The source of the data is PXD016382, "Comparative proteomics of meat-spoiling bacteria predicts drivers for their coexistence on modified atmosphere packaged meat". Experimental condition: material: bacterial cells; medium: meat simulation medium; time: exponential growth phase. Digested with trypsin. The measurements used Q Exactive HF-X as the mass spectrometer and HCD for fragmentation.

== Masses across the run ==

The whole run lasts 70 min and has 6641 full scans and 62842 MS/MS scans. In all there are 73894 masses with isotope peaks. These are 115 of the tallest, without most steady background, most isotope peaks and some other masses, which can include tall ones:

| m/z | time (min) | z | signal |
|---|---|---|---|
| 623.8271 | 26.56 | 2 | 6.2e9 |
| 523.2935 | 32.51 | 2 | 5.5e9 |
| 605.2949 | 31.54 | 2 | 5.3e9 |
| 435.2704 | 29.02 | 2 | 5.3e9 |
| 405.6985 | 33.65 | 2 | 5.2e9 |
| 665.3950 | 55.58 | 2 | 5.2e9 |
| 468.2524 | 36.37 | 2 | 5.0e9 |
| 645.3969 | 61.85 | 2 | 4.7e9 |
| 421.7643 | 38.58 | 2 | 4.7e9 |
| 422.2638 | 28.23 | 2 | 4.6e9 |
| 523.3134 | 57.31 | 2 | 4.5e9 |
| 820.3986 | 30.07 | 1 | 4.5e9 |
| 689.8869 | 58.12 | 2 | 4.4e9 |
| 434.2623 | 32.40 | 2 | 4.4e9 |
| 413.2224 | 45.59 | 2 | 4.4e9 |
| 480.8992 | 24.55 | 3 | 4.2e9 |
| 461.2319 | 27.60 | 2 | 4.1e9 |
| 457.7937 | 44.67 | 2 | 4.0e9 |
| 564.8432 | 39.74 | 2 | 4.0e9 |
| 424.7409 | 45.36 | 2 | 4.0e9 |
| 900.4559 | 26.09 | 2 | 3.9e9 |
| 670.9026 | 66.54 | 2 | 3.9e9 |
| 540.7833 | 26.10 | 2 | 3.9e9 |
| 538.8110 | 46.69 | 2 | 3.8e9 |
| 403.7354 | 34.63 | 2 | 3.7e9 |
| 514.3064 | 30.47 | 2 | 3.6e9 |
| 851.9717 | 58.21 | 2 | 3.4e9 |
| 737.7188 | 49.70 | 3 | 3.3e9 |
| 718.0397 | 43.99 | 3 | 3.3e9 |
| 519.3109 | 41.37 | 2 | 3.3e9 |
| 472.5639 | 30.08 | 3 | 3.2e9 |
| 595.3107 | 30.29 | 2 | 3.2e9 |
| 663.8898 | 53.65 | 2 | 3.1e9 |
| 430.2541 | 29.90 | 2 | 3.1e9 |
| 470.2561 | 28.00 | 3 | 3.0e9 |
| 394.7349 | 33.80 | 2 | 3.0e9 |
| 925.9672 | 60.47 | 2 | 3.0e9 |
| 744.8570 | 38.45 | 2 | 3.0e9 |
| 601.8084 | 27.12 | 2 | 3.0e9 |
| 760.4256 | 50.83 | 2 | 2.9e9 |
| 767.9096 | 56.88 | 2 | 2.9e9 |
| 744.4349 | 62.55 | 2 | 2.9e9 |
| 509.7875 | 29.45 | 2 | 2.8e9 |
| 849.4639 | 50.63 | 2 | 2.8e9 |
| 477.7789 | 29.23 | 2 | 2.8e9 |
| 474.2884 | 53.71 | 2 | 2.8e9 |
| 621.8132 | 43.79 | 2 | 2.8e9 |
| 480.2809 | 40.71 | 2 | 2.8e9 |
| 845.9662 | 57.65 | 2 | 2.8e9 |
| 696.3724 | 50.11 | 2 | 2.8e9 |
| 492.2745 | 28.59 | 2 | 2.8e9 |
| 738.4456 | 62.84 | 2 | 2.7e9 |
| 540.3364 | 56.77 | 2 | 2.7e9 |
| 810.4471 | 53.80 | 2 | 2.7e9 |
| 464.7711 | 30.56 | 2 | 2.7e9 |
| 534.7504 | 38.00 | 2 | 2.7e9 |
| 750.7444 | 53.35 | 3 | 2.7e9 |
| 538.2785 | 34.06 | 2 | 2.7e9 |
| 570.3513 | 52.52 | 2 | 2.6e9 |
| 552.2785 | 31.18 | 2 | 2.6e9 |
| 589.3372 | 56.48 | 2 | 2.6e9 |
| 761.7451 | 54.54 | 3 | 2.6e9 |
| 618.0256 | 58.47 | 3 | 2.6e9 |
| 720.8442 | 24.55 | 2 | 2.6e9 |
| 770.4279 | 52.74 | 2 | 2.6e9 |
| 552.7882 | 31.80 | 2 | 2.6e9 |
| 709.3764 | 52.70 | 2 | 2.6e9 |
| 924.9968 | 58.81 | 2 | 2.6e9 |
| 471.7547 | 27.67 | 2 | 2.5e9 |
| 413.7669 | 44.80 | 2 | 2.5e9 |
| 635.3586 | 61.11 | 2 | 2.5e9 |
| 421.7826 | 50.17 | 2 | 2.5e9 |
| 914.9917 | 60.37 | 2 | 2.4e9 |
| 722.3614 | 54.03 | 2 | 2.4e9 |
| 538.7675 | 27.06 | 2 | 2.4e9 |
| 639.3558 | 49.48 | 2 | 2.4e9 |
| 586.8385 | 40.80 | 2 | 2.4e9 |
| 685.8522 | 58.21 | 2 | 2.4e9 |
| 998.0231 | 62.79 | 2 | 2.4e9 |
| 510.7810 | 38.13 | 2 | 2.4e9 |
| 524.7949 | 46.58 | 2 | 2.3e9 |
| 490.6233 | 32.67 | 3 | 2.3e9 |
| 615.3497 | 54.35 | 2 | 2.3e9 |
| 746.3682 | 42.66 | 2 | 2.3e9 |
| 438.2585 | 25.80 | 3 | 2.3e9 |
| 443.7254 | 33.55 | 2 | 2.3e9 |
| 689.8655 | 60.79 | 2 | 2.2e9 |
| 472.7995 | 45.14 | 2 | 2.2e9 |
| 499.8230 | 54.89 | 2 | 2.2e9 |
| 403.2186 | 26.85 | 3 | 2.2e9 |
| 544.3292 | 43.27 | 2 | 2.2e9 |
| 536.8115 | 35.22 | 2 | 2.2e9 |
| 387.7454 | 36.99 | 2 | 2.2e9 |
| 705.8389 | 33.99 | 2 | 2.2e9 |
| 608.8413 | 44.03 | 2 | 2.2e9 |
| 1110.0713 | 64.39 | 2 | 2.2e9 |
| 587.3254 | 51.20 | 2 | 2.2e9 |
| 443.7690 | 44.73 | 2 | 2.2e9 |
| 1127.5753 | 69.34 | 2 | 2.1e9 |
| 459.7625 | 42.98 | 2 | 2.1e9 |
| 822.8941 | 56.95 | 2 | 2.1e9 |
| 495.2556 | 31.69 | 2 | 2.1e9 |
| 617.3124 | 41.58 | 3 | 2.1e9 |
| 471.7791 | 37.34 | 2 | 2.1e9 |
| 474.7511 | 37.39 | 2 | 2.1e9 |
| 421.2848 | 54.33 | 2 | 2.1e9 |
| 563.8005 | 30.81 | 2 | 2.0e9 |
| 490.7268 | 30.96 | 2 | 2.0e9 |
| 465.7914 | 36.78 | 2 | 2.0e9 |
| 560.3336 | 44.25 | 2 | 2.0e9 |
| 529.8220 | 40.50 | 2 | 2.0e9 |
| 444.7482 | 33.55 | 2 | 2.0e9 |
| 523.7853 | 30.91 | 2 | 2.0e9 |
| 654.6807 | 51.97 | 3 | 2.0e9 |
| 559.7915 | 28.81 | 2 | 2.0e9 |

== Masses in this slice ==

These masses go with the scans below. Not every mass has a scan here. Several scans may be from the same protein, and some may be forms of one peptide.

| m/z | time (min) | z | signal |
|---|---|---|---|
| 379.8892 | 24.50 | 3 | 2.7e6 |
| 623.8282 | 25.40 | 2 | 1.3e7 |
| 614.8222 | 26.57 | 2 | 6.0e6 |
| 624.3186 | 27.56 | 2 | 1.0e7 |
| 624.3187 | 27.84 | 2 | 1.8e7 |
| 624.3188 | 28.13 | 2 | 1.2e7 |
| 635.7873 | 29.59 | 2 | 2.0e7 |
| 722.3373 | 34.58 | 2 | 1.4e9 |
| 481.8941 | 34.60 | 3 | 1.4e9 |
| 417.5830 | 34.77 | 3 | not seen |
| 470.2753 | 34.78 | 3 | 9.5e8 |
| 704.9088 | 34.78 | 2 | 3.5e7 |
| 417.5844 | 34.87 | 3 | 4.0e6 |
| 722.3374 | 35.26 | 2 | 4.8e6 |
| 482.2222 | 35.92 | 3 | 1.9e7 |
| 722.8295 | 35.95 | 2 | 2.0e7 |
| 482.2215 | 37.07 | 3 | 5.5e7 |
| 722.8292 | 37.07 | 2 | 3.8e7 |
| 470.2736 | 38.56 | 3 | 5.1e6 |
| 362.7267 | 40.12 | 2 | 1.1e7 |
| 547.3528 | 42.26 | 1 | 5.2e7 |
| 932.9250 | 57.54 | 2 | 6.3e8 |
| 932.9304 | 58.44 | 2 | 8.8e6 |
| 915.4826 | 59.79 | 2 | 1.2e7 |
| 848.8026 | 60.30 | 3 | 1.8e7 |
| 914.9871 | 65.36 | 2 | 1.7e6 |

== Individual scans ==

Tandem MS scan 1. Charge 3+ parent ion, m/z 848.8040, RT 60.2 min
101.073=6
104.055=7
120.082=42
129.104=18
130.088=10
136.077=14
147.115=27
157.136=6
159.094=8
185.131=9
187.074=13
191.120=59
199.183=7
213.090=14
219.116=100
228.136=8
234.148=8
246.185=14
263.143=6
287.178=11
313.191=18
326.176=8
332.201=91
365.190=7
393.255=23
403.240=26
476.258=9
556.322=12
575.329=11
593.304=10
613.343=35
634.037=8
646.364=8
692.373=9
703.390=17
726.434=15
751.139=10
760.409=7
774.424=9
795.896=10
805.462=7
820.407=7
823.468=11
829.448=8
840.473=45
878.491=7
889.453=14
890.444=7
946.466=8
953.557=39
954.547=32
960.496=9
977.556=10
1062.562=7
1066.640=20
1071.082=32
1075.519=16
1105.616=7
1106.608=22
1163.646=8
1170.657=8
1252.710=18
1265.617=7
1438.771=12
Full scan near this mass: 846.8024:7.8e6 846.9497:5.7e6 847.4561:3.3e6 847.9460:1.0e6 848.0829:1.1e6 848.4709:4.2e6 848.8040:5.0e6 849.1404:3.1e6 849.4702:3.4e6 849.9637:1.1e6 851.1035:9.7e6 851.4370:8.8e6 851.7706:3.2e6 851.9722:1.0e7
Likeliest peptide: AFIAPSKYVQGEGELLNLGYFVK picked at isotope +1
P(correct): 99%
Close rivals: none found
From: Glycerol dehydrogenase (RAK27_13715, A0AAW9K559)
Fragment ions: b2 = 219.116 | b3 = 332.201 | a2 = 191.120 | y7 = 840.473 | immonium F = 120.082 | y8 = 953.557 | y5 = 613.343 | y19++ = 1071.082 | y1 = 147.115 | b4 = 403.240 | y3 = 393.255 | y20++ = 1106.608 | y9 = 1066.640 | y1-H2O = 129.104 | y11 = 1252.710 | int. PSK = 313.191 | int. PSKYVQ = 703.390 | y6 = 726.434 | immonium Y = 136.077 | y2 = 246.185 | int. GE = 187.074 | y4 = 556.322 | y13 = 1438.771 | int. PSKYV = 575.329 | b9 = 977.556 | y1-NH3 = 130.088 | int. IA = 185.131 | int. PSKY = 476.258 | int. VQ = 228.136 | b8 = 878.491 | y19-NH3++ = 1062.562 | b10 = 1105.616 | int. YV = 263.143 | immonium Q = 101.073 | int. IA-CO = 157.136

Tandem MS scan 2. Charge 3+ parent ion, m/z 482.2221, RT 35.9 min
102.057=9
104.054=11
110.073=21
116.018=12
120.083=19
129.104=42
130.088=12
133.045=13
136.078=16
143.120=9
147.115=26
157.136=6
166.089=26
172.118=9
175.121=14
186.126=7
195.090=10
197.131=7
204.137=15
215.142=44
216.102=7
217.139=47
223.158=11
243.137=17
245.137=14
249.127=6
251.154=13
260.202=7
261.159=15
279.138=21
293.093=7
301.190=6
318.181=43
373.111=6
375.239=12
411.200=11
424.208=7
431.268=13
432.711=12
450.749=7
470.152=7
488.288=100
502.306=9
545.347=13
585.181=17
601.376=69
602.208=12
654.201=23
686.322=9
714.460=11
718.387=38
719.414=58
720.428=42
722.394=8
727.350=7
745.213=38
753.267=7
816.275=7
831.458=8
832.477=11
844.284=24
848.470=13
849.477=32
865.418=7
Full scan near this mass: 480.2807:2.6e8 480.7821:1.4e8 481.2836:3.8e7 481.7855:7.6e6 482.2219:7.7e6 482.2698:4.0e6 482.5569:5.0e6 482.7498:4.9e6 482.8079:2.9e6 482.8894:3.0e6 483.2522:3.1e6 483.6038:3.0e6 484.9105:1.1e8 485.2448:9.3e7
Likeliest peptide: GHN(deam)C(cam)DC(cam)VIGLGGGK
P(correct): 98%
Close rivals: none found
From: Glycerol dehydrogenase (RAK27_13715, A0AAW9K559)
Fragment ions: y6 = 488.288 | y7 = 601.376 | y4 = 318.181 | y1-H2O = 129.104 | b6 = 745.213 | y1 = 147.115 | b7 = 844.284 | immonium H = 110.073 | b5 = 585.181 | y2 = 204.137 | y3 = 261.159 | y5 = 431.268 | immonium C(cam) = 133.045 | y1-NH3 = 130.088 | b2 = 195.090 | y2-H2O = 186.126 | b5++ = 293.093 | b4 = 470.152 | b6++ = 373.111 | y7++ = 301.190

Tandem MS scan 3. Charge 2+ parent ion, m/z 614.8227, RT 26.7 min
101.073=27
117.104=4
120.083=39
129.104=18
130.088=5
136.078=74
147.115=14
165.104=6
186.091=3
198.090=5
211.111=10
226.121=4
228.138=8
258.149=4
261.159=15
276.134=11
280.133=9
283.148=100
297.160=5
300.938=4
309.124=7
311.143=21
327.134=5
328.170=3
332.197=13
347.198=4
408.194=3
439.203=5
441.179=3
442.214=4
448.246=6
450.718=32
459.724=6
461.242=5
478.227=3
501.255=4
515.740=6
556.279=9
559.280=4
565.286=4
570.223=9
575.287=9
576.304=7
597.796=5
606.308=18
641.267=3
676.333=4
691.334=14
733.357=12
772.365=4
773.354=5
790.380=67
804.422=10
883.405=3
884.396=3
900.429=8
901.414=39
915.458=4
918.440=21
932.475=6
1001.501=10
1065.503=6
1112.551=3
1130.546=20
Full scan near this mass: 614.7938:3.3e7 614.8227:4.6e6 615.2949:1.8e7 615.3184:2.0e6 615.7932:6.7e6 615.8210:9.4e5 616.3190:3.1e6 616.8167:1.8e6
Likeliest peptide: VQS(-h2o)QLDQTAEK
P(correct): 90%
Close rivals: none found
From: Glycerol dehydrogenase (RAK27_13715, A0AAW9K559)
Fragment ions: immonium Q = 101.073 | precursor-NH3++ = 606.308 | y1-H2O = 129.104 | y1 = 147.115 | y6 = 691.334 | y7 = 804.422 | b2-NH3 = 211.111 | y9 = 1001.501 | b3-NH3 = 280.133 | y10-H2O++ = 556.279 | b2 = 228.138 | y5 = 576.304 | b10-NH3 = 1065.503 | y4 = 448.246 | y8 = 932.475 | y1-NH3 = 130.088 | b3 = 297.160 | y5-NH3 = 559.280 | y10++ = 565.286 | y3 = 347.198 | y8-NH3 = 915.458 | y2-H2O = 258.149 | y9++ = 501.255 | b4-NH3 = 408.194

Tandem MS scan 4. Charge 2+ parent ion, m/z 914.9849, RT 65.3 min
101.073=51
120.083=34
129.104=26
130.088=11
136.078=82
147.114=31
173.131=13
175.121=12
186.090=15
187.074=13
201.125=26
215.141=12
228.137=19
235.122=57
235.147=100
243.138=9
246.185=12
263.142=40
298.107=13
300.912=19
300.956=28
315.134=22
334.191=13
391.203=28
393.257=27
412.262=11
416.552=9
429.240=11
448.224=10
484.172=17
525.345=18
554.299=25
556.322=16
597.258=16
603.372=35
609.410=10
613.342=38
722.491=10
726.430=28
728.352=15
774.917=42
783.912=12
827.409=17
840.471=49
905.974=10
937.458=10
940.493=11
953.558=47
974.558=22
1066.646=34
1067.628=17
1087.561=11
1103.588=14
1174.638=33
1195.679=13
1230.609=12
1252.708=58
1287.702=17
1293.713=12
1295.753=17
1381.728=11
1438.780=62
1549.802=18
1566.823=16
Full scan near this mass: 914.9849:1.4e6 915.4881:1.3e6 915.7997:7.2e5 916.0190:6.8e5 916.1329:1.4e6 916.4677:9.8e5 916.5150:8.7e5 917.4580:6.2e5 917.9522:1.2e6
Likeliest peptide: YVQGEGELLNLGYFVK
P(correct): 90%
Close rivals: none found
From: Glycerol dehydrogenase (RAK27_13715, A0AAW9K559)
Fragment ions: a2 = 235.147 | immonium Y = 136.078 | y13 = 1438.780 | y11 = 1252.708 | immonium Q = 101.073 | y7 = 840.471 | y8 = 953.558 | y14-H2O++ = 774.917 | b2 = 263.142 | y5 = 613.342 | y9 = 1066.646 | immonium F = 120.083 | y1 = 147.114 | b3 = 391.203 | y6 = 726.430 | y3 = 393.257 | y1-H2O = 129.104 | int. QGE = 315.134 | int. VQ = 228.137 | y14-NH3 = 1549.802 | y4 = 556.322 | y14 = 1566.823 | int. QG = 186.090 | int. GE = 187.074 | y10 = 1195.679 | y2 = 246.185 | int. EL-CO = 215.141 | y14++ = 783.912 | y1-NH3 = 130.088 | b4 = 448.224 | precursor-H2O++ = 905.974 | int. EL = 243.138

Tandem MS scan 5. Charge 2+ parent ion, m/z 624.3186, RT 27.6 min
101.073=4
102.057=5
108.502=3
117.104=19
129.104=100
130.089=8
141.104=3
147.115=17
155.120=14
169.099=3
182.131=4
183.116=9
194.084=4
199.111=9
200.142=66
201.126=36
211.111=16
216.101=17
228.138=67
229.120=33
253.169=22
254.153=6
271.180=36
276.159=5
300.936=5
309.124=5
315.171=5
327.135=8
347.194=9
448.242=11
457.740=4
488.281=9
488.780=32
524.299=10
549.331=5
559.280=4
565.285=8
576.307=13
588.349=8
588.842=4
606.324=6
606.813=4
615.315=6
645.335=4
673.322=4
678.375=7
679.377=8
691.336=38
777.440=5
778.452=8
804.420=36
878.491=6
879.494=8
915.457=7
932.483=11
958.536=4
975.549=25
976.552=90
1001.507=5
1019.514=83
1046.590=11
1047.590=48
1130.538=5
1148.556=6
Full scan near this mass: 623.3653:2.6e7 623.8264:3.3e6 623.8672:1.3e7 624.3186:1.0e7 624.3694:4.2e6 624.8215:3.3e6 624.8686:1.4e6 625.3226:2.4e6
Likeliest peptide: VQSQLDQTAEK picked at isotope +1
P(correct): 75%
Close rivals: VQ(deam)SQLDQTAEK [15%]
Either deamidation, or the instrument picked a heavier isotope.
From: Glycerol dehydrogenase (RAK27_13715, A0AAW9K559)
Fragment ions (best match): y1-H2O = 129.104 | y9 = 1019.514 | b2 = 228.138 | a2 = 200.142 | y6 = 691.336 | y7 = 804.420 | y1 = 147.115 | b2-NH3 = 211.111 | y5 = 576.307 | y4 = 448.242 | y8 = 932.483 | y3 = 347.194 | y1-NH3 = 130.089 | y10-H2O++ = 565.285 | y8-NH3 = 915.457 | precursor-NH3++ = 615.315 | y10-NH3 = 1130.538 | y9-H2O = 1001.507 | immonium E = 102.057 | b3 = 315.171 | y2 = 276.159 | y5-NH3 = 559.280 | immonium Q = 101.073 | y8-H2O++ = 457.740 | y6-H2O = 673.322

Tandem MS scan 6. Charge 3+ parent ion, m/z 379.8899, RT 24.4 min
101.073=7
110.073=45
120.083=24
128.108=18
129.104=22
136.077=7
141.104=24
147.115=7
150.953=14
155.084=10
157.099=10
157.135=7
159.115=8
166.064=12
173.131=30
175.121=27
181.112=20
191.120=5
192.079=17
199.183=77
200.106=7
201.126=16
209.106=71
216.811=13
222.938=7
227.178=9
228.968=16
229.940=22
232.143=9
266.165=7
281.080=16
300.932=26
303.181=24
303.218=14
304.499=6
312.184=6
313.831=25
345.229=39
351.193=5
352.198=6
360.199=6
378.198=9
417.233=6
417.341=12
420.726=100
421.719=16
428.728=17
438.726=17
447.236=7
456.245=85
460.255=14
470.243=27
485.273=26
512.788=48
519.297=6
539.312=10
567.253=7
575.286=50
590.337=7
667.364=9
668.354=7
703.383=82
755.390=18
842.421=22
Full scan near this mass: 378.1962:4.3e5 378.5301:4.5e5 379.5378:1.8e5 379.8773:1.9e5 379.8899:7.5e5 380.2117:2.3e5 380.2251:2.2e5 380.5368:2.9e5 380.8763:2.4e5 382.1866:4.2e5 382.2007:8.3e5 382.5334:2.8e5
Likeliest peptide: LIAHKDDIGR
P(correct): 99%
Close rivals: none found
From: Glycerol dehydrogenase (RAK27_13715, A0AAW9K559)
Fragment ions: y7++ = 420.726 | y8++ = 456.245 | y6 = 703.383 | a2 = 199.183 | int. AH = 209.106 | y5 = 575.286 | y9++ = 512.788 | immonium H = 110.073 | y3 = 345.229 | y1 = 175.121 | int. AH-CO = 181.112 | y4 = 460.255 | y2 = 232.143 | b2 = 227.178 | int. HK = 266.165 | y8-H2O++ = 447.236 | y8+++ = 304.499 | y6++ = 352.198

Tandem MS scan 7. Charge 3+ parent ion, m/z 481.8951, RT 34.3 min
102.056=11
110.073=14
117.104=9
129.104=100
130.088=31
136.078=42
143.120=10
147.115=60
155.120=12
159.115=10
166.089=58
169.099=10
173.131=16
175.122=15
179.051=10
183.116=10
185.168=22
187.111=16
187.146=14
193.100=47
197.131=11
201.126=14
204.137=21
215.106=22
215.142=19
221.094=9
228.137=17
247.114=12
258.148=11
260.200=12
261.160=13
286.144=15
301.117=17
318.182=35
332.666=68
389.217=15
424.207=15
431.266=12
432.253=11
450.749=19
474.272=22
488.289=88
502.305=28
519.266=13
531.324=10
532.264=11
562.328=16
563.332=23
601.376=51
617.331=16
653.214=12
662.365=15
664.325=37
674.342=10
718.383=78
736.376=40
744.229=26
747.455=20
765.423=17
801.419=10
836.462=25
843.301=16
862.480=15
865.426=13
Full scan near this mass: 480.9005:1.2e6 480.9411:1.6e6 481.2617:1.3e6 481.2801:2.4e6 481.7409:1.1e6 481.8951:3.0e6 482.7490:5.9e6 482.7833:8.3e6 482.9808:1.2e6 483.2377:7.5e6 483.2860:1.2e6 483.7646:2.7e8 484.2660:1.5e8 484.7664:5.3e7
Against scan 2, the neutral mass is about 0.98 Da lighter. Recurring here: that scan's y1, y2, y3, y4, y5, y6 and y7. Shifted by that mass: that scan's b6 to 744.229, b7 to 843.301.
Likeliest peptide: GHNC(cam)DC(cam)VIGLGGGK
P(correct): 99%
Close rivals: none found
From: Glycerol dehydrogenase (RAK27_13715, A0AAW9K559)
Fragment ions: y1-H2O = 129.104 | y6 = 488.289 | y1 = 147.115 | y7 = 601.376 | y4 = 318.182 | y1-NH3 = 130.088 | b6 = 744.229 | y2 = 204.137 | int. GLG = 228.137 | b7 = 843.301 | y2-NH3 = 187.111 | immonium H = 110.073 | y3 = 261.160 | y5 = 431.266
Further peaks fit a co-eluting peptide: VM(ox)TDDVIR/2 at m/z 482.75, with y1 = 175.122 | b2 = 247.114 | y4 = 502.305 | y5 = 617.331 | y6 = 718.383 | y7 = 865.426

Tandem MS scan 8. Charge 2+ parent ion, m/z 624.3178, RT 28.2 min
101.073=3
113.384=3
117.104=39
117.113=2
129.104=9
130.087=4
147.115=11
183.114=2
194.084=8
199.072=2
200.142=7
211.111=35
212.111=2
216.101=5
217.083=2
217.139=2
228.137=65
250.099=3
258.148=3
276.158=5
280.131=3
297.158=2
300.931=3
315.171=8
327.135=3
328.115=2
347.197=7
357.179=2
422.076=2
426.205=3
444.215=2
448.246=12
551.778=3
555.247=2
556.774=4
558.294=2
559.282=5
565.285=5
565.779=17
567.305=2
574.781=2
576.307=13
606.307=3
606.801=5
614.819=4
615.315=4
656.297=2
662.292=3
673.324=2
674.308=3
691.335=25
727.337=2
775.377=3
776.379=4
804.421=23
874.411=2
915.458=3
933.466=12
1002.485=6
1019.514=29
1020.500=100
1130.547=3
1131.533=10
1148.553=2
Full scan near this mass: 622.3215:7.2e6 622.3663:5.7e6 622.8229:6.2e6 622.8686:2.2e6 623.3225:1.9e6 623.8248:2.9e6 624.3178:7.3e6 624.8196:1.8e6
Compared with scan 3, this peptide measures about 18.99 Da heavier. The peaks in common include that scan's b2, y1, y3, y4, y5, y6 and y7. Moved by the same mass, divided by the ion's charge: that scan's y9 to 1020.500, y10++ to 574.781.
Likeliest peptide: VQSQ(deam)LDQTAEK
P(correct): 99%
Close rivals: none found
From: Glycerol dehydrogenase (RAK27_13715, A0AAW9K559)
Fragment ions: y9 = 1020.500 | b2 = 228.137 | b2-NH3 = 211.111 | y6 = 691.335 | y7 = 804.421 | y10-H2O++ = 565.779 | y5 = 576.307 | y4 = 448.246 | y8 = 933.466 | y1 = 147.115 | y10-NH3 = 1131.533 | y1-H2O = 129.104 | b3 = 315.171 | a2 = 200.142 | y3 = 347.197 | y9-H2O = 1002.485 | int. QS = 216.101 | y5-NH3 = 559.282 | y2 = 276.158 | precursor-H2O++ = 615.315 | y1-NH3 = 130.087 | y8-H2O = 915.458 | y2-H2O = 258.148 | immonium Q = 101.073 | b4-H2O = 426.205 | y6-NH3 = 674.308 | y10-H2O = 1130.547 | b4 = 444.215 | b3-H2O = 297.158 | y10++ = 574.781 | y6-H2O = 673.324 | y5-H2O = 558.294 | int. LDQ = 357.179 | y10 = 1148.553 | int. SQ(deam)-H2O = 199.072 | int. SQ(deam) = 217.083

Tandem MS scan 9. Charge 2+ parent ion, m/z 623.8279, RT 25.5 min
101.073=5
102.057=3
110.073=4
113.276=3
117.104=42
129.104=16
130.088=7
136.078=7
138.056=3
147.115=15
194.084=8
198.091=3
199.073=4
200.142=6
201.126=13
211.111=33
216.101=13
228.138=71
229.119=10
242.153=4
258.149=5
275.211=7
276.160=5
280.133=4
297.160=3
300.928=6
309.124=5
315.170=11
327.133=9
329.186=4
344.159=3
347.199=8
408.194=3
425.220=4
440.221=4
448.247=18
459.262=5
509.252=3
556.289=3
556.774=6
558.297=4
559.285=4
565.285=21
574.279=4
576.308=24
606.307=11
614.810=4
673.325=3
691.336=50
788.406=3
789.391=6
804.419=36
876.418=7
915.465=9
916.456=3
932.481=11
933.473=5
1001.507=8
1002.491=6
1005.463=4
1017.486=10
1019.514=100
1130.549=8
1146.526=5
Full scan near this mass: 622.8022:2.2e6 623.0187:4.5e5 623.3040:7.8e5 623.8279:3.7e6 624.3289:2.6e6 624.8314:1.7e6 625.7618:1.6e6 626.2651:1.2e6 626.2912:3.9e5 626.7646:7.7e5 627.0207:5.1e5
Relative to scan 8, the neutral mass is about 0.98 Da lighter. The peaks in common include that scan's b3, y1, y2, y3, y4, y5, y6 and y7. Shifted by that mass: scan 8's y8 to 932.481, y9 to 1019.514.
Likeliest peptide: VQSQLDQTAEK
P(correct): 99%
Close rivals: none found
From: Glycerol dehydrogenase (RAK27_13715, A0AAW9K559)
Fragment ions: y9 = 1019.514 | b2 = 228.138 | y6 = 691.336 | y7 = 804.419 | b2-NH3 = 211.111 | y5 = 576.308 | y10-H2O++ = 565.285 | y4 = 448.247 | y1-H2O = 129.104 | y1 = 147.115 | int. QS = 216.101 | y8 = 932.481 | b3 = 315.170 | y3 = 347.199 | y9-H2O = 1001.507 | y10-NH3 = 1130.549 | y1-NH3 = 130.088 | a2 = 200.142 | y9-NH3 = 1002.491 | y2 = 276.160 | immonium Q = 101.073 | y2-H2O = 258.149 | y3-H2O = 329.186 | y5-NH3 = 559.285 | b4-H2O = 425.220 | y5-H2O = 558.297 | int. QL = 242.153 | y6-H2O = 673.325 | immonium E = 102.057 | b3-H2O = 297.160 | int. QSQ = 344.159 | int. QS-H2O = 198.091

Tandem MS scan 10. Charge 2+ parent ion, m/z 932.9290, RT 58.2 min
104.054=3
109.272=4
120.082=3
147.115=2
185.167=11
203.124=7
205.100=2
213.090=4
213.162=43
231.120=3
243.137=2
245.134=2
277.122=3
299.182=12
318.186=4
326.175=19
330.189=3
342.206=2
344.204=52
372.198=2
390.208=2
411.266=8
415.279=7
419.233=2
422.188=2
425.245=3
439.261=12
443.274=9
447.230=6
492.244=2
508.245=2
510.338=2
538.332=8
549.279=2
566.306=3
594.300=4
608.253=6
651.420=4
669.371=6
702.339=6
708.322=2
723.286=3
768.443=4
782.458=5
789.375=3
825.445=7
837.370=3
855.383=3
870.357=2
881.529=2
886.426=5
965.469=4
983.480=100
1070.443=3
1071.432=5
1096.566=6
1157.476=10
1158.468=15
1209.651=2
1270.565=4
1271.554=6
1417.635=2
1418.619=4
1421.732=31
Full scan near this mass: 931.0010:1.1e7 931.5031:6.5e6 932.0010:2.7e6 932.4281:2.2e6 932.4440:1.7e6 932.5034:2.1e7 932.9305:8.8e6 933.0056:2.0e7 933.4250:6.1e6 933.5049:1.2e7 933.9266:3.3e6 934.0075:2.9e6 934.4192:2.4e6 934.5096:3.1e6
Likeliest peptide: FGIEFISSNFN(deam)GEC(cam)SR
P(correct): 90%
Close rivals: none found
From: Glycerol dehydrogenase (RAK27_13715, A0AAW9K559)
Fragment ions: y10 = 1158.468 | y5 = 608.253 | y11 = 1271.554 | b4 = 447.230 | y9 = 1071.432 | b5 = 594.300 | b3 = 318.186 | y12 = 1418.619 | y6 = 723.286 | a5 = 566.306 | immonium F = 120.082 | y7 = 870.357 | b2 = 205.100 | y3 = 422.188 | a4 = 419.233

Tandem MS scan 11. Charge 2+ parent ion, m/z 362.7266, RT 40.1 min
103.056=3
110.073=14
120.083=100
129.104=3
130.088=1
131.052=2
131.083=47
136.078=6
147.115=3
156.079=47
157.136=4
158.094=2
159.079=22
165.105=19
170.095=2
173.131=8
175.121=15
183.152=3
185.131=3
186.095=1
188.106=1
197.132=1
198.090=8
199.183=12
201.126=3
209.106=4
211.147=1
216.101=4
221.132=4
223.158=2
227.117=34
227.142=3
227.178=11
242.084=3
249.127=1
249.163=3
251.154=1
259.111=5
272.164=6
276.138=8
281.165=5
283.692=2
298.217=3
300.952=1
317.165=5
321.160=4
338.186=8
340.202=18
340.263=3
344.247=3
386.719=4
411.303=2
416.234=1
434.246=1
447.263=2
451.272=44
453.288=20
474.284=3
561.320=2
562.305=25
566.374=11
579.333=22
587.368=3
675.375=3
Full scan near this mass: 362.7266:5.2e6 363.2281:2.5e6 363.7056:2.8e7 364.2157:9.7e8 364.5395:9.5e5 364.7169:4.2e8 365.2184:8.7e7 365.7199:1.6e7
Likeliest peptide: SALLIAH
P(correct): 95%
Close rivals: none found
From: Glycerol dehydrogenase (RAK27_13715, A0AAW9K559)
Fragment ions: y1 = 156.079 | a2 = 131.083 | y2 = 227.117 | b2 = 159.079 | y4 = 453.288 | y3 = 340.202 | immonium H = 110.073 | y5 = 566.374 | b3 = 272.164 | y2-H2O = 209.106 | int. LLI = 340.263 | int. ALL = 298.217 | y5++ = 283.692 | int. ALLI = 411.303

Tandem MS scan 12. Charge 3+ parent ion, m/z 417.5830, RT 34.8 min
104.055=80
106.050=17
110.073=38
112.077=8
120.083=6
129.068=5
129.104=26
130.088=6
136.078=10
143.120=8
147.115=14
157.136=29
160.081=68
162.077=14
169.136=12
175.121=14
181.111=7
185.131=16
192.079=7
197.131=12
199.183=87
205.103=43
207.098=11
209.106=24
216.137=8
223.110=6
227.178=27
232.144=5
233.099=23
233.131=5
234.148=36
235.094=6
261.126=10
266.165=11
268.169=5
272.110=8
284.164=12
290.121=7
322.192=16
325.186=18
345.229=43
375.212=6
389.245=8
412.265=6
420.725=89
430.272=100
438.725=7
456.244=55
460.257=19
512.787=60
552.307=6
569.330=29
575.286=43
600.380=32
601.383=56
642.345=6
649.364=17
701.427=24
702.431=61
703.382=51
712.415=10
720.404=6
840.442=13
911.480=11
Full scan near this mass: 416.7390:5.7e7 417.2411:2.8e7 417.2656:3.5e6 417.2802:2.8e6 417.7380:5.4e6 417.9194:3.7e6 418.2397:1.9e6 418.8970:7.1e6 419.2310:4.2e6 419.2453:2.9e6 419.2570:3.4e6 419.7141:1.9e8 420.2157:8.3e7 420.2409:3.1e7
Against scan 6, this peptide measures about 113.08 Da heavier. The peaks in common include scan 6's y2, y3, y4, y5, y6, y7++, y8++ and y9++.
Likeliest peptide: LLIAHKDDIGR
P(correct): 99%
Close rivals: none found
From: Glycerol dehydrogenase (RAK27_13715, A0AAW9K559)
Fragment ions: y7++ = 420.725 | a2 = 199.183 | y9++ = 512.787 | y8++ = 456.244 | y6 = 703.382 | y3 = 345.229 | y5 = 575.286 | immonium H = 110.073 | y10++ = 569.330 | b2 = 227.178 | y4 = 460.257 | int. IAH = 322.192 | y1 = 175.121 | y7 = 840.442 | y8 = 911.480 | y2 = 232.144

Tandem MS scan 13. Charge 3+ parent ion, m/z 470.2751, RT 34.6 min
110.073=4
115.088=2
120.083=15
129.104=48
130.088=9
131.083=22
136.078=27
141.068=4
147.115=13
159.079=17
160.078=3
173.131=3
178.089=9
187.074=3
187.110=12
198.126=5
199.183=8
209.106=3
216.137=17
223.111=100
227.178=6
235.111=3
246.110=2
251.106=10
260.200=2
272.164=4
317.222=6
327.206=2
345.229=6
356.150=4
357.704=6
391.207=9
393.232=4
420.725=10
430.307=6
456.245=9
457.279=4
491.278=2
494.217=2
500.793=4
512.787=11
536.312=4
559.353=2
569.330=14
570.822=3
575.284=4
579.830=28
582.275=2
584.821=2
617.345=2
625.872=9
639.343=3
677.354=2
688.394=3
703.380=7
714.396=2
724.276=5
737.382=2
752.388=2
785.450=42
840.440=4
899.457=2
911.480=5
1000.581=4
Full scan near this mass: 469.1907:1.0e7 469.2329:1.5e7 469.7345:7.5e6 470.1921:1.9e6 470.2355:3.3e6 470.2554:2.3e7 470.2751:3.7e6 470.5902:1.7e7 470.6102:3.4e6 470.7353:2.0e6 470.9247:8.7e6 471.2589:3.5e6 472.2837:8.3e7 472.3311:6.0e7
Compared with scan 12, the neutral mass is about 158.08 Da heavier. Shared peaks include that scan's y5, y6, y7, y7++, y8, y8++, y9++ and y10++.
Likeliest peptide: SALLIAHKDDIGR
P(correct): 99%
Close rivals: none found
From: Glycerol dehydrogenase (RAK27_13715, A0AAW9K559)
Fragment ions: a2 = 131.083 | b2 = 159.079 | y10++ = 569.330 | y9++ = 512.787 | y7++ = 420.725 | y8++ = 456.245 | y11++ = 625.872 | y6 = 703.380 | y3 = 345.229 | y8 = 911.480 | immonium H = 110.073 | b3 = 272.164 | y5 = 575.284 | y7 = 840.440 | b2-H2O = 141.068

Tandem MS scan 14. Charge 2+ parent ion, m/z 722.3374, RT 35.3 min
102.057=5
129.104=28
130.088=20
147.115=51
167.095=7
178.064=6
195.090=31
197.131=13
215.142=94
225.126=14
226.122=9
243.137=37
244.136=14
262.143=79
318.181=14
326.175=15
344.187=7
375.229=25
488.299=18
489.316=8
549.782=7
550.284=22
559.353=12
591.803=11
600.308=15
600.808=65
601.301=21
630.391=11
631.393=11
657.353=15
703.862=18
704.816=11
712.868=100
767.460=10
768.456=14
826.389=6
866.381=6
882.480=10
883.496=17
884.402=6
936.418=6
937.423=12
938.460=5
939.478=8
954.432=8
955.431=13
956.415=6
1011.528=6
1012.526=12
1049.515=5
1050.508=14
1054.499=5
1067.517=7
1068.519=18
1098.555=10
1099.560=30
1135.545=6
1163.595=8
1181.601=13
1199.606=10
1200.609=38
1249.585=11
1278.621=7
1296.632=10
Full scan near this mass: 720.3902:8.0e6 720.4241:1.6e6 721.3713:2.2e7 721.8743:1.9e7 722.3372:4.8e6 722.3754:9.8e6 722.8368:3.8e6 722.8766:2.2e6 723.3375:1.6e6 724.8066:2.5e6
Compared with scan 2, this peptide measures about 0.98 Da lighter. Shared peaks include scan 2's b2, y1 and y4.
Likeliest peptide: GHNC(cam)DC(cam)VIGLGGGK
P(correct): 90%
Close rivals: none found
From: Glycerol dehydrogenase (RAK27_13715, A0AAW9K559)
Fragment ions: y1 = 147.115 | b2 = 195.090 | y1-H2O = 129.104 | y1-NH3 = 130.088 | y4 = 318.181 | y12 = 1249.585 | a2 = 167.095 | y11 = 1135.545
Further peaks fit a co-eluting peptide: ELTSEDHAALIDK/2 at m/z 721.37, with b2 = 243.137 | y2 = 262.143 | b3 = 344.187 | y3 = 375.229 | y5 = 559.353 | y6 = 630.391 | y8 = 882.480 | b9 = 954.432 | y9 = 1011.528 | b10 = 1067.517 | y10 = 1098.555 | y11 = 1199.606

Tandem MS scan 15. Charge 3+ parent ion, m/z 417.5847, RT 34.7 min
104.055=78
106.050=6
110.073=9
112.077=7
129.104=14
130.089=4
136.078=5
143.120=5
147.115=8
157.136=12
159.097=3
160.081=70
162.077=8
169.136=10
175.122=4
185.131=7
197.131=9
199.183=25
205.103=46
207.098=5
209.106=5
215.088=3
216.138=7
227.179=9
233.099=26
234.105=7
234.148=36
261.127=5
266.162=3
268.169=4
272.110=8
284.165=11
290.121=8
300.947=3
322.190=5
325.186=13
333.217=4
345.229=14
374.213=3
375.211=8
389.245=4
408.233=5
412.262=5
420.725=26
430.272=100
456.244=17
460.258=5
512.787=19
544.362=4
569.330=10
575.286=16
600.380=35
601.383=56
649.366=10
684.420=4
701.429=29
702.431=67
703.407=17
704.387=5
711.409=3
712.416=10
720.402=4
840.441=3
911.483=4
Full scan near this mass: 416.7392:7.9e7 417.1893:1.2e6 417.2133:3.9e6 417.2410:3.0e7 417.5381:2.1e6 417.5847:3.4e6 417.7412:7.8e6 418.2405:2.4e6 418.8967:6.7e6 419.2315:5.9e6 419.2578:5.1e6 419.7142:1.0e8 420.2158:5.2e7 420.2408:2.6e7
Same precursor as scan 12 and at about the same time. The peaks in common include scan 12's y4, y5, y7, y7++, y8, y8++, y9++ and y10++.
Likeliest peptide: LLIAHKDDIGR
P(correct): 99%
Close rivals: none found
From: Glycerol dehydrogenase (RAK27_13715, A0AAW9K559)
Fragment ions: y7++ = 420.725 | a2 = 199.183 | y9++ = 512.787 | y8++ = 456.244 | y5 = 575.286 | y3 = 345.229 | y10++ = 569.330 | immonium H = 110.073 | b2 = 227.179 | y4 = 460.258 | y1 = 175.122 | y8 = 911.483 | y7 = 840.441

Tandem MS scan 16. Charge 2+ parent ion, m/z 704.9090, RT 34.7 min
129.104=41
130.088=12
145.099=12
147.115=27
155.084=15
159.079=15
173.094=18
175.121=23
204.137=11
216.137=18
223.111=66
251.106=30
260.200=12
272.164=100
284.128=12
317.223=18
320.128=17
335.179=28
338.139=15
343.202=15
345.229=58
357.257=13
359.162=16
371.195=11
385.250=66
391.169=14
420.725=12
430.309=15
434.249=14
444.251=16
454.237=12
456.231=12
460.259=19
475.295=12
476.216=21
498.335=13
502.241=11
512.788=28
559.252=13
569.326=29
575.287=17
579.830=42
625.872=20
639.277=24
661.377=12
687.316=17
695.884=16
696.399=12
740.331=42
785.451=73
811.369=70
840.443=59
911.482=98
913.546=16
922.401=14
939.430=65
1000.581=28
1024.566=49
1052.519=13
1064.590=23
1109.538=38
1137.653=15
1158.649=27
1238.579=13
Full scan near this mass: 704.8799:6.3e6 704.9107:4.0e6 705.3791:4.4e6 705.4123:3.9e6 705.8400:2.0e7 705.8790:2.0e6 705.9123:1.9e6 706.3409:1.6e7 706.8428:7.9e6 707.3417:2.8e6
The same neutral mass as scan 13, in a different charge state and at about the same time. Shared peaks include scan 13's y3, y5, y7, y7++, y8, y9++, y10++ and y11++.
Likeliest peptide: SALLIAHKDDIGR
P(correct): 99%
Close rivals: none found
From: Glycerol dehydrogenase (RAK27_13715, A0AAW9K559)
Fragment ions: b3 = 272.164 | y8 = 911.482 | b4 = 385.250 | y7 = 840.443 | y3 = 345.229 | y9 = 1024.566 | y10++ = 569.326 | y9++ = 512.788 | b10 = 1064.590 | y1 = 175.121 | y11++ = 625.872 | y4 = 460.259 | y5 = 575.287 | int. KDD = 359.162 | y10 = 1137.653 | b2 = 159.079 | b5 = 498.335 | a4 = 357.257 | precursor-NH3++ = 696.399 | y7++ = 420.725
Further peaks fit a co-eluting peptide: SYSASKPEELGIK/2 at m/z 704.88, with y1 = 147.115 | b2 = 251.106 | y2 = 260.200 | y3 = 317.223 | b3 = 338.139 | y4 = 430.309 | y7 = 785.451 | y8 = 913.546 | y9 = 1000.581 | y11 = 1158.649

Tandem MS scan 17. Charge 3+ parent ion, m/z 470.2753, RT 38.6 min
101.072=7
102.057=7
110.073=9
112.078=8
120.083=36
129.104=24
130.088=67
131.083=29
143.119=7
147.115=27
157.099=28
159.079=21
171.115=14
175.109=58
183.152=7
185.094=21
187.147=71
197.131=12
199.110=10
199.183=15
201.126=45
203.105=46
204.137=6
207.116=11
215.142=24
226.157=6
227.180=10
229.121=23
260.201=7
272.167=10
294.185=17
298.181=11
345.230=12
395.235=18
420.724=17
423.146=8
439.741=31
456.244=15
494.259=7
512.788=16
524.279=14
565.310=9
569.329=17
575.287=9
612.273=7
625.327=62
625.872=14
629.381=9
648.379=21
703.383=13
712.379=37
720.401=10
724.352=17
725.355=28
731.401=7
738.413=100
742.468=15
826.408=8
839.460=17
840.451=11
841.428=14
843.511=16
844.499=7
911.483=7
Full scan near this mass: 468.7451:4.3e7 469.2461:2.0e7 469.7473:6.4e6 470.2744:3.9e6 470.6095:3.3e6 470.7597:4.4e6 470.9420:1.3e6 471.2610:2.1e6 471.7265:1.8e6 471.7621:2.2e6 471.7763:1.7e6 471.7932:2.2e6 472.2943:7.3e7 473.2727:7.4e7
Same precursor as scan 13, but 4 min later. The peaks in common include scan 13's y6, y7, y7++, y8, y8++, y9++, y10++ and y11++.
Likeliest peptide: SALLIAHKDDIGR
P(correct): 90%
Close rivals: none found
From: Glycerol dehydrogenase (RAK27_13715, A0AAW9K559)
Fragment ions: a2 = 131.083 | b2 = 159.079 | y10++ = 569.329 | y7++ = 420.724 | y9++ = 512.788 | y8++ = 456.244 | y11++ = 625.872 | y6 = 703.383 | y3 = 345.230 | y7 = 840.451 | b3 = 272.167 | immonium H = 110.073 | y5 = 575.287 | y8 = 911.483
Further peaks fit a co-eluting peptide: TTLTETFK/2 at m/z 470.76, with y1 = 147.115 | b2 = 203.105 | y2 = 294.185 | y3 = 395.235 | y4 = 524.279 | y5 = 625.327 | y6 = 738.413 | y7 = 839.460

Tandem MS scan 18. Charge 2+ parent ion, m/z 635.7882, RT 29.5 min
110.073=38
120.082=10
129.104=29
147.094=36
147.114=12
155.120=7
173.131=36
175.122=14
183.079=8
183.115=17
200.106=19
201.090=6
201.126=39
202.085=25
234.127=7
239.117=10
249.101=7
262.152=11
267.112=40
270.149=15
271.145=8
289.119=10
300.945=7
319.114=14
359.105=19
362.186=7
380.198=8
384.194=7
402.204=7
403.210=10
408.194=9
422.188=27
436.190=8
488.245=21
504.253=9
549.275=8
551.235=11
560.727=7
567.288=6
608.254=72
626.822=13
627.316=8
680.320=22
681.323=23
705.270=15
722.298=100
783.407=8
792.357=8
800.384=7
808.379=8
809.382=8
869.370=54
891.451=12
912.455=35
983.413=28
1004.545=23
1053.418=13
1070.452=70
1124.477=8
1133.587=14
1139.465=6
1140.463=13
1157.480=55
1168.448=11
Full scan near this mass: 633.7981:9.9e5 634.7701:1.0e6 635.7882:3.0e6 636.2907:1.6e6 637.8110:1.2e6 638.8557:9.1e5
Likeliest peptide: ISSNFNGEC(cam)SR
P(correct): 99%
Close rivals: none found
From: Glycerol dehydrogenase (RAK27_13715, A0AAW9K559)
Fragment ions: y6 = 722.298 | y5 = 608.254 | y9 = 1070.452 | y10 = 1157.480 | y7 = 869.370 | b2 = 201.126 | a2 = 173.131 | y8 = 983.413 | y3 = 422.188 | int. SN = 202.085 | b2-H2O = 183.115 | b3-H2O = 270.149 | y6-NH3 = 705.270 | y1 = 175.122 | y10-NH3 = 1140.463 | y9-NH3 = 1053.418 | y4 = 551.235 | y2 = 262.152 | int. SSN = 289.119 | immonium F = 120.082 | int. SSNF = 436.190 | b5 = 549.275 | b4-H2O = 384.194 | b4 = 402.204 | y10-H2O = 1139.465

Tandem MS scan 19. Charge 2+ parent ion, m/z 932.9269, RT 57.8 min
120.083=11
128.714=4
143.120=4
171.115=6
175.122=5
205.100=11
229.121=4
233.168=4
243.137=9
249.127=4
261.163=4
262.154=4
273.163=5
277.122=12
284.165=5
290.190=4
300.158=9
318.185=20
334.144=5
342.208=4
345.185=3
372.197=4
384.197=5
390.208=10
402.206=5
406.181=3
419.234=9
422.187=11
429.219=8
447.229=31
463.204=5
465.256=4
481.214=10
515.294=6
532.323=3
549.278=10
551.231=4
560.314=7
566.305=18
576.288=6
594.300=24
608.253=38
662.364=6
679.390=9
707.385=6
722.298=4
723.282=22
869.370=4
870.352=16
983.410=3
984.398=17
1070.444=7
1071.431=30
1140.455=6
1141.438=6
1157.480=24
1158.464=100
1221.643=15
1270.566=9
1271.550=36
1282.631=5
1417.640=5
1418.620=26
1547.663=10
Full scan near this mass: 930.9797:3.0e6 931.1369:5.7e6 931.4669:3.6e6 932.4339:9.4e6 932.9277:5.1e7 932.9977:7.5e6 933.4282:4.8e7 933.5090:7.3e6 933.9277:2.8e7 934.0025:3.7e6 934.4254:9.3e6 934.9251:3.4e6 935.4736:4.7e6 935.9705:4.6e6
Same precursor as scan 10 and at about the same time. Shared peaks include that scan's y3, y5, y6, y7, y9, y10, y11 and y12.
Likeliest peptide: FGIEFISSNFN(deam)GEC(cam)SR
P(correct): 99%
Close rivals: none found
From: Glycerol dehydrogenase (RAK27_13715, A0AAW9K559)
Fragment ions: y10 = 1158.464 | y5 = 608.253 | y11 = 1271.550 | b4 = 447.229 | y9 = 1071.431 | y12 = 1418.620 | b5 = 594.300 | y6 = 723.282 | b3 = 318.185 | a5 = 566.305 | y8 = 984.398 | y7 = 870.352 | int. EF = 277.122 | b2 = 205.100 | immonium F = 120.083 | y3 = 422.187 | int. IEF = 390.208 | y13 = 1547.663 | a4 = 419.234 | int. GIE = 300.158 | int. IE = 243.137 | a6 = 679.390 | b4-H2O = 429.219 | int. GI = 171.115 | b6 = 707.385 | b5-H2O = 576.288 | y10-H2O = 1140.455 | y10-NH3 = 1141.438 | y1 = 175.122 | int. ISSN = 402.206 | y2 = 262.154 | int. EF-CO = 249.127 | int. FI-CO = 233.168 | int. GI-CO = 143.120 | a3 = 290.190 | int. FI = 261.163 | int. IEF-H2O = 372.197 | y4 = 551.231

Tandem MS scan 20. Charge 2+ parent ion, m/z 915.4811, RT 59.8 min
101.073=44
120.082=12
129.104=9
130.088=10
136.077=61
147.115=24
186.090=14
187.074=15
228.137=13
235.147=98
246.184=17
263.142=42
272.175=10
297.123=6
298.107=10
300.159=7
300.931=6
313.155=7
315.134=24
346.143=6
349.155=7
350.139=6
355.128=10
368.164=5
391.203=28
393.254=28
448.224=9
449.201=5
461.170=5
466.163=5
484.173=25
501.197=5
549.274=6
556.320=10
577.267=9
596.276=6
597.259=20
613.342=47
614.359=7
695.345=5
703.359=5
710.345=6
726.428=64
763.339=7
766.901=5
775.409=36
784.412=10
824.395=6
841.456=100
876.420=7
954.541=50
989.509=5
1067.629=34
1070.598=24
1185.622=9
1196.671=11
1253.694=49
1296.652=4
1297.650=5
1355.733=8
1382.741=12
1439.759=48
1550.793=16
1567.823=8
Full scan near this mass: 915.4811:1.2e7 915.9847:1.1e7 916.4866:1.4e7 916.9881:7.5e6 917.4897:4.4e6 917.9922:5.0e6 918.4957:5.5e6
Against scan 4, the neutral mass is about 0.99 Da heavier. Shared peaks include scan 4's b3, b4, y1, y2, y3, y4, y5 and y6. Shifted by that mass: that scan's y7 to 841.456, y8 to 954.541, y9 to 1067.629, y10 to 1196.671, y11 to 1253.694.
Likeliest peptide: YVQGEGELLN(deam)LGYFVK
P(correct): 99%
Close rivals: none found
From: Glycerol dehydrogenase (RAK27_13715, A0AAW9K559)
Fragment ions: y7 = 841.456 | a2 = 235.147 | y6 = 726.428 | immonium Y = 136.077 | y8 = 954.541 | y11 = 1253.694 | y13 = 1439.759 | y5 = 613.342 | immonium Q = 101.073 | b2 = 263.142 | y14-H2O++ = 775.409 | y9 = 1067.629 | y3 = 393.254 | b3 = 391.203 | y1 = 147.115 | int. QGE = 315.134 | y2 = 246.184 | y14-NH3 = 1550.793 | int. GE = 187.074 | int. QG = 186.090 | int. VQ = 228.137 | immonium F = 120.082 | y12 = 1382.741 | y10 = 1196.671 | y4 = 556.320 | y14++ = 784.412 | y1-NH3 = 130.088 | b5 = 577.267 | b4 = 448.224 | y1-H2O = 129.104 | y14 = 1567.823 | b7 = 763.339 | int. GEL = 300.159 | b8 = 876.420 | int. QGE-H2O = 297.123 | a5 = 549.274 | int. GYF = 368.164 | b9 = 989.509

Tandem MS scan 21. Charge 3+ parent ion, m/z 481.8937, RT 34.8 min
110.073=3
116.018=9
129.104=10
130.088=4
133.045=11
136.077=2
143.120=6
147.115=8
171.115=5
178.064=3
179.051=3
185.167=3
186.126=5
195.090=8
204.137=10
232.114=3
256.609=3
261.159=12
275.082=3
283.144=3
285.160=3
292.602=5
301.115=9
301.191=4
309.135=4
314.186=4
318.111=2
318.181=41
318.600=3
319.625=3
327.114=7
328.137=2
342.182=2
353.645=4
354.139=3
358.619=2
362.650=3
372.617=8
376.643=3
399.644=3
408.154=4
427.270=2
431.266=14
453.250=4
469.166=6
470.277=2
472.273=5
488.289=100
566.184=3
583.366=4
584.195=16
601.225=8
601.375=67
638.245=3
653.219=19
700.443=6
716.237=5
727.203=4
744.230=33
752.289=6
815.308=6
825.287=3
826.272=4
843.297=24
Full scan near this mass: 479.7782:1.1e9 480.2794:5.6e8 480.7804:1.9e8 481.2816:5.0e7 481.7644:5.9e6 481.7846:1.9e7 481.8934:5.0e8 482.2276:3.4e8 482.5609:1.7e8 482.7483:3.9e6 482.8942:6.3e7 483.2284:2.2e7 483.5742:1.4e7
Same neutral mass as scan 14, in a different charge state and at about the same time. Shared peaks include that scan's b2, y1 and y4.
Likeliest peptide: GHNC(cam)DC(cam)VIGLGGGK
P(correct): 99%
Close rivals: none found
From: Glycerol dehydrogenase (RAK27_13715, A0AAW9K559)
Fragment ions: y6 = 488.289 | y7 = 601.375 | y4 = 318.181 | b6 = 744.230 | b7 = 843.297 | b5 = 584.195 | y5 = 431.266 | y3 = 261.159 | immonium C(cam) = 133.045 | y1-H2O = 129.104 | y2 = 204.137 | b6++ = 372.617 | y1 = 147.115 | b2 = 195.090 | int. IG-CO = 143.120 | b4 = 469.166 | y8 = 700.443 | a7 = 815.308 | b5++ = 292.602 | y2-H2O = 186.126 | int. IG = 171.115 | a6 = 716.237 | y1-NH3 = 130.088 | y7++ = 301.191 | b6-NH3 = 727.203 | b3 = 309.135 | b7-NH3 = 826.272 | immonium H = 110.073 | b5-H2O = 566.184 | b7-H2O = 825.287 | int. GLGG = 285.160 | int. NC(cam) = 275.082

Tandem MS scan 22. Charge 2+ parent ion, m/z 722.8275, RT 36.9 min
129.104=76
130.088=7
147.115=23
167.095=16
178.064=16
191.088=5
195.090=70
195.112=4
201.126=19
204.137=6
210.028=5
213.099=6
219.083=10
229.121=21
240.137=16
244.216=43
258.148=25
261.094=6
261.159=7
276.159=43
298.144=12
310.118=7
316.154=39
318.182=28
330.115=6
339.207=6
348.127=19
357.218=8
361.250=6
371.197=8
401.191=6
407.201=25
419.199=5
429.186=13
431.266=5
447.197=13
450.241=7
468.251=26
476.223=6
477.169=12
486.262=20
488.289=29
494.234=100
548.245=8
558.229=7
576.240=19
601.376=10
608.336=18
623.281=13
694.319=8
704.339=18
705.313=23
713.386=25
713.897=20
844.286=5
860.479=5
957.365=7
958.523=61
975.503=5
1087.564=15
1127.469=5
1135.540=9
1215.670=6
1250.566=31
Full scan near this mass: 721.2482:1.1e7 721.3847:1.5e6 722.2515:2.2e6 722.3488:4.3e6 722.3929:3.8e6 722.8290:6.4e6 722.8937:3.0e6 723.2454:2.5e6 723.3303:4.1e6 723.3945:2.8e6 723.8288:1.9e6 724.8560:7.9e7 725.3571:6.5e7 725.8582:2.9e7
Same neutral mass as scan 2, in a different charge state. Recurring here: that scan's b7, y1, y2, y3, y4, y5, y6 and y7.
Likeliest peptide: GHN(deam)C(cam)DC(cam)VIGLGGGK
P(correct): 99%
Close rivals: none found
From: Glycerol dehydrogenase (RAK27_13715, A0AAW9K559)
Fragment ions: y1-H2O = 129.104 | b2 = 195.090 | y12 = 1250.566 | y6 = 488.289 | y4 = 318.182 | y1 = 147.115 | a2 = 167.095 | y7 = 601.376 | y11 = 1135.540 | y13++ = 694.319 | b3 = 310.118 | y3 = 261.159 | y1-NH3 = 130.088 | b8 = 957.365 | y2 = 204.137 | y5 = 431.266 | b7 = 844.286 | b10 = 1127.469 | y9 = 860.479 | y10 = 975.503

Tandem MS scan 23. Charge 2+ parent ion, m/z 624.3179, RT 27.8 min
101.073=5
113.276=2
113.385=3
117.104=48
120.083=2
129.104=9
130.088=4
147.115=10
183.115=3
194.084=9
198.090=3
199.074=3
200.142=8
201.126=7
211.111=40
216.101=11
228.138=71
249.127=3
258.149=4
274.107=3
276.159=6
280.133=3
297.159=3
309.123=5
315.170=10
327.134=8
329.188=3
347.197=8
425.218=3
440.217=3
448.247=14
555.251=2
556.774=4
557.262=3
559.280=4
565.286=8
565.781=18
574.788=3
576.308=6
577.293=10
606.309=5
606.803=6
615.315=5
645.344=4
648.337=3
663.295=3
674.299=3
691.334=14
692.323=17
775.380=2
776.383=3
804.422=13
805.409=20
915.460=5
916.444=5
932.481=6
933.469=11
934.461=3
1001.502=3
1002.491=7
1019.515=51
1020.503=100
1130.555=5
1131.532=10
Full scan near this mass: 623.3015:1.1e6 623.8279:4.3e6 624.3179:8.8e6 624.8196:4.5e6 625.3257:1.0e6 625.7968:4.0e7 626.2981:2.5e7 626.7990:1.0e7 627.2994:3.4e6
The same precursor as scan 8 and at about the same time. A modification may sit on another residue here, which would move the fragments between the two sites. Shared peaks include that scan's b3, y1, y2, y3, y4, y8, y9 and y10++.
Likeliest peptide: VQSQLDQ(deam)TAEK
P(correct): 90%
Close rivals: VQSQ(deam)LDQTAEK [5%]
The fragments leave the site open.
From: Glycerol dehydrogenase (RAK27_13715, A0AAW9K559)
Fragment ions (best match): y9 = 1020.503 | b2 = 228.138 | b2-NH3 = 211.111 | y7 = 805.409 | y10-H2O++ = 565.781 | y6 = 692.323 | y4 = 448.247 | int. QS = 216.101 | y8 = 933.469 | b3 = 315.170 | y5 = 577.293 | y10-NH3 = 1131.532 | y1 = 147.115 | y1-H2O = 129.104 | y3 = 347.197 | a2 = 200.142 | y9-H2O = 1002.491 | y2 = 276.159 | y8-NH3 = 916.444 | precursor-H2O++ = 615.315 | immonium Q = 101.073 | y8-H2O = 915.460 | y10-H2O = 1130.555 | y1-NH3 = 130.088 | y5-H2O = 559.280 | y2-H2O = 258.149 | int. QS-H2O = 198.090 | y3-H2O = 329.188 | y10++ = 574.788 | b3-H2O = 297.159 | y6-H2O = 674.299 | b4-H2O = 425.218

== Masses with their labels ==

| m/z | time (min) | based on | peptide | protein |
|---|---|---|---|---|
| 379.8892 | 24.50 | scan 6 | LIAHKDDIGR | Glycerol dehydrogenase (A0AAW9K559) |
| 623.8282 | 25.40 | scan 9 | VQSQLDQTAEK | Glycerol dehydrogenase (A0AAW9K559) |
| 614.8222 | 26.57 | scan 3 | VQS(-h2o)QLDQTAEK | Glycerol dehydrogenase (A0AAW9K559) |
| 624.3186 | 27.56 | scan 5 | VQSQLDQTAEK picked at isotope +1 (uncertain) | Glycerol dehydrogenase (A0AAW9K559) |
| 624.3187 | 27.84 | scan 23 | VQSQLDQ(deam)TAEK (site uncertain) | Glycerol dehydrogenase (A0AAW9K559) |
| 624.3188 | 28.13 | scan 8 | VQSQ(deam)LDQTAEK | Glycerol dehydrogenase (A0AAW9K559) |
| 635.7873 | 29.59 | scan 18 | ISSNFNGEC(cam)SR | Glycerol dehydrogenase (A0AAW9K559) |
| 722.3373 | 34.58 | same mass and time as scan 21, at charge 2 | GHNC(cam)DC(cam)VIGLGGGK | Glycerol dehydrogenase (A0AAW9K559) |
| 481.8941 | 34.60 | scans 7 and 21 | GHNC(cam)DC(cam)VIGLGGGK | Glycerol dehydrogenase (A0AAW9K559) |
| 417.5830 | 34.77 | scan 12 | LLIAHKDDIGR | Glycerol dehydrogenase (A0AAW9K559) |
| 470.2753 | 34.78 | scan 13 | SALLIAHKDDIGR | Glycerol dehydrogenase (A0AAW9K559) |
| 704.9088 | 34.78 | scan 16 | SALLIAHKDDIGR | Glycerol dehydrogenase (A0AAW9K559) |
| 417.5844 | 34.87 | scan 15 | LLIAHKDDIGR | Glycerol dehydrogenase (A0AAW9K559) |
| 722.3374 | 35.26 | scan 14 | GHNC(cam)DC(cam)VIGLGGGK | Glycerol dehydrogenase (A0AAW9K559) |
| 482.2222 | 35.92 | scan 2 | GHN(deam)C(cam)DC(cam)VIGLGGGK | Glycerol dehydrogenase (A0AAW9K559) |
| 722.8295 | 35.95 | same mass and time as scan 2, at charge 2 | GHN(deam)C(cam)DC(cam)VIGLGGGK | Glycerol dehydrogenase (A0AAW9K559) |
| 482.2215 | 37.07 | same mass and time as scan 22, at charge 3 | GHN(deam)C(cam)DC(cam)VIGLGGGK | Glycerol dehydrogenase (A0AAW9K559) |
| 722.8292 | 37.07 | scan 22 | GHN(deam)C(cam)DC(cam)VIGLGGGK | Glycerol dehydrogenase (A0AAW9K559) |
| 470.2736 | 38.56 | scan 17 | SALLIAHKDDIGR | Glycerol dehydrogenase (A0AAW9K559) |
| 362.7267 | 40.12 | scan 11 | SALLIAH | Glycerol dehydrogenase (A0AAW9K559) |
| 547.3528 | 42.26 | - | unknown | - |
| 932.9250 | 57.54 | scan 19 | FGIEFISSNFN(deam)GEC(cam)SR | Glycerol dehydrogenase (A0AAW9K559) |
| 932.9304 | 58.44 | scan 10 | FGIEFISSNFN(deam)GEC(cam)SR | Glycerol dehydrogenase (A0AAW9K559) |
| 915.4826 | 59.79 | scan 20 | YVQGEGELLN(deam)LGYFVK | Glycerol dehydrogenase (A0AAW9K559) |
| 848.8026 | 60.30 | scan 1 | AFIAPSKYVQGEGELLNLGYFVK picked at isotope +1 | Glycerol dehydrogenase (A0AAW9K559) |
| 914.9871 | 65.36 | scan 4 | YVQGEGELLNLGYFVK | Glycerol dehydrogenase (A0AAW9K559) |

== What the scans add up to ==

- Scans 1, 2, 3, 4, 5, 6, 7, 8, 9, 10, 11, 12, 13, 14, 15, 16, 17, 18, 19, 20, 21, 22 and 23: 10 peptides of Glycerol dehydrogenase (RAK27_13715, A0AAW9K559). These scans cover residues 4-26, 31-70 and 82-95 of its 377 residues.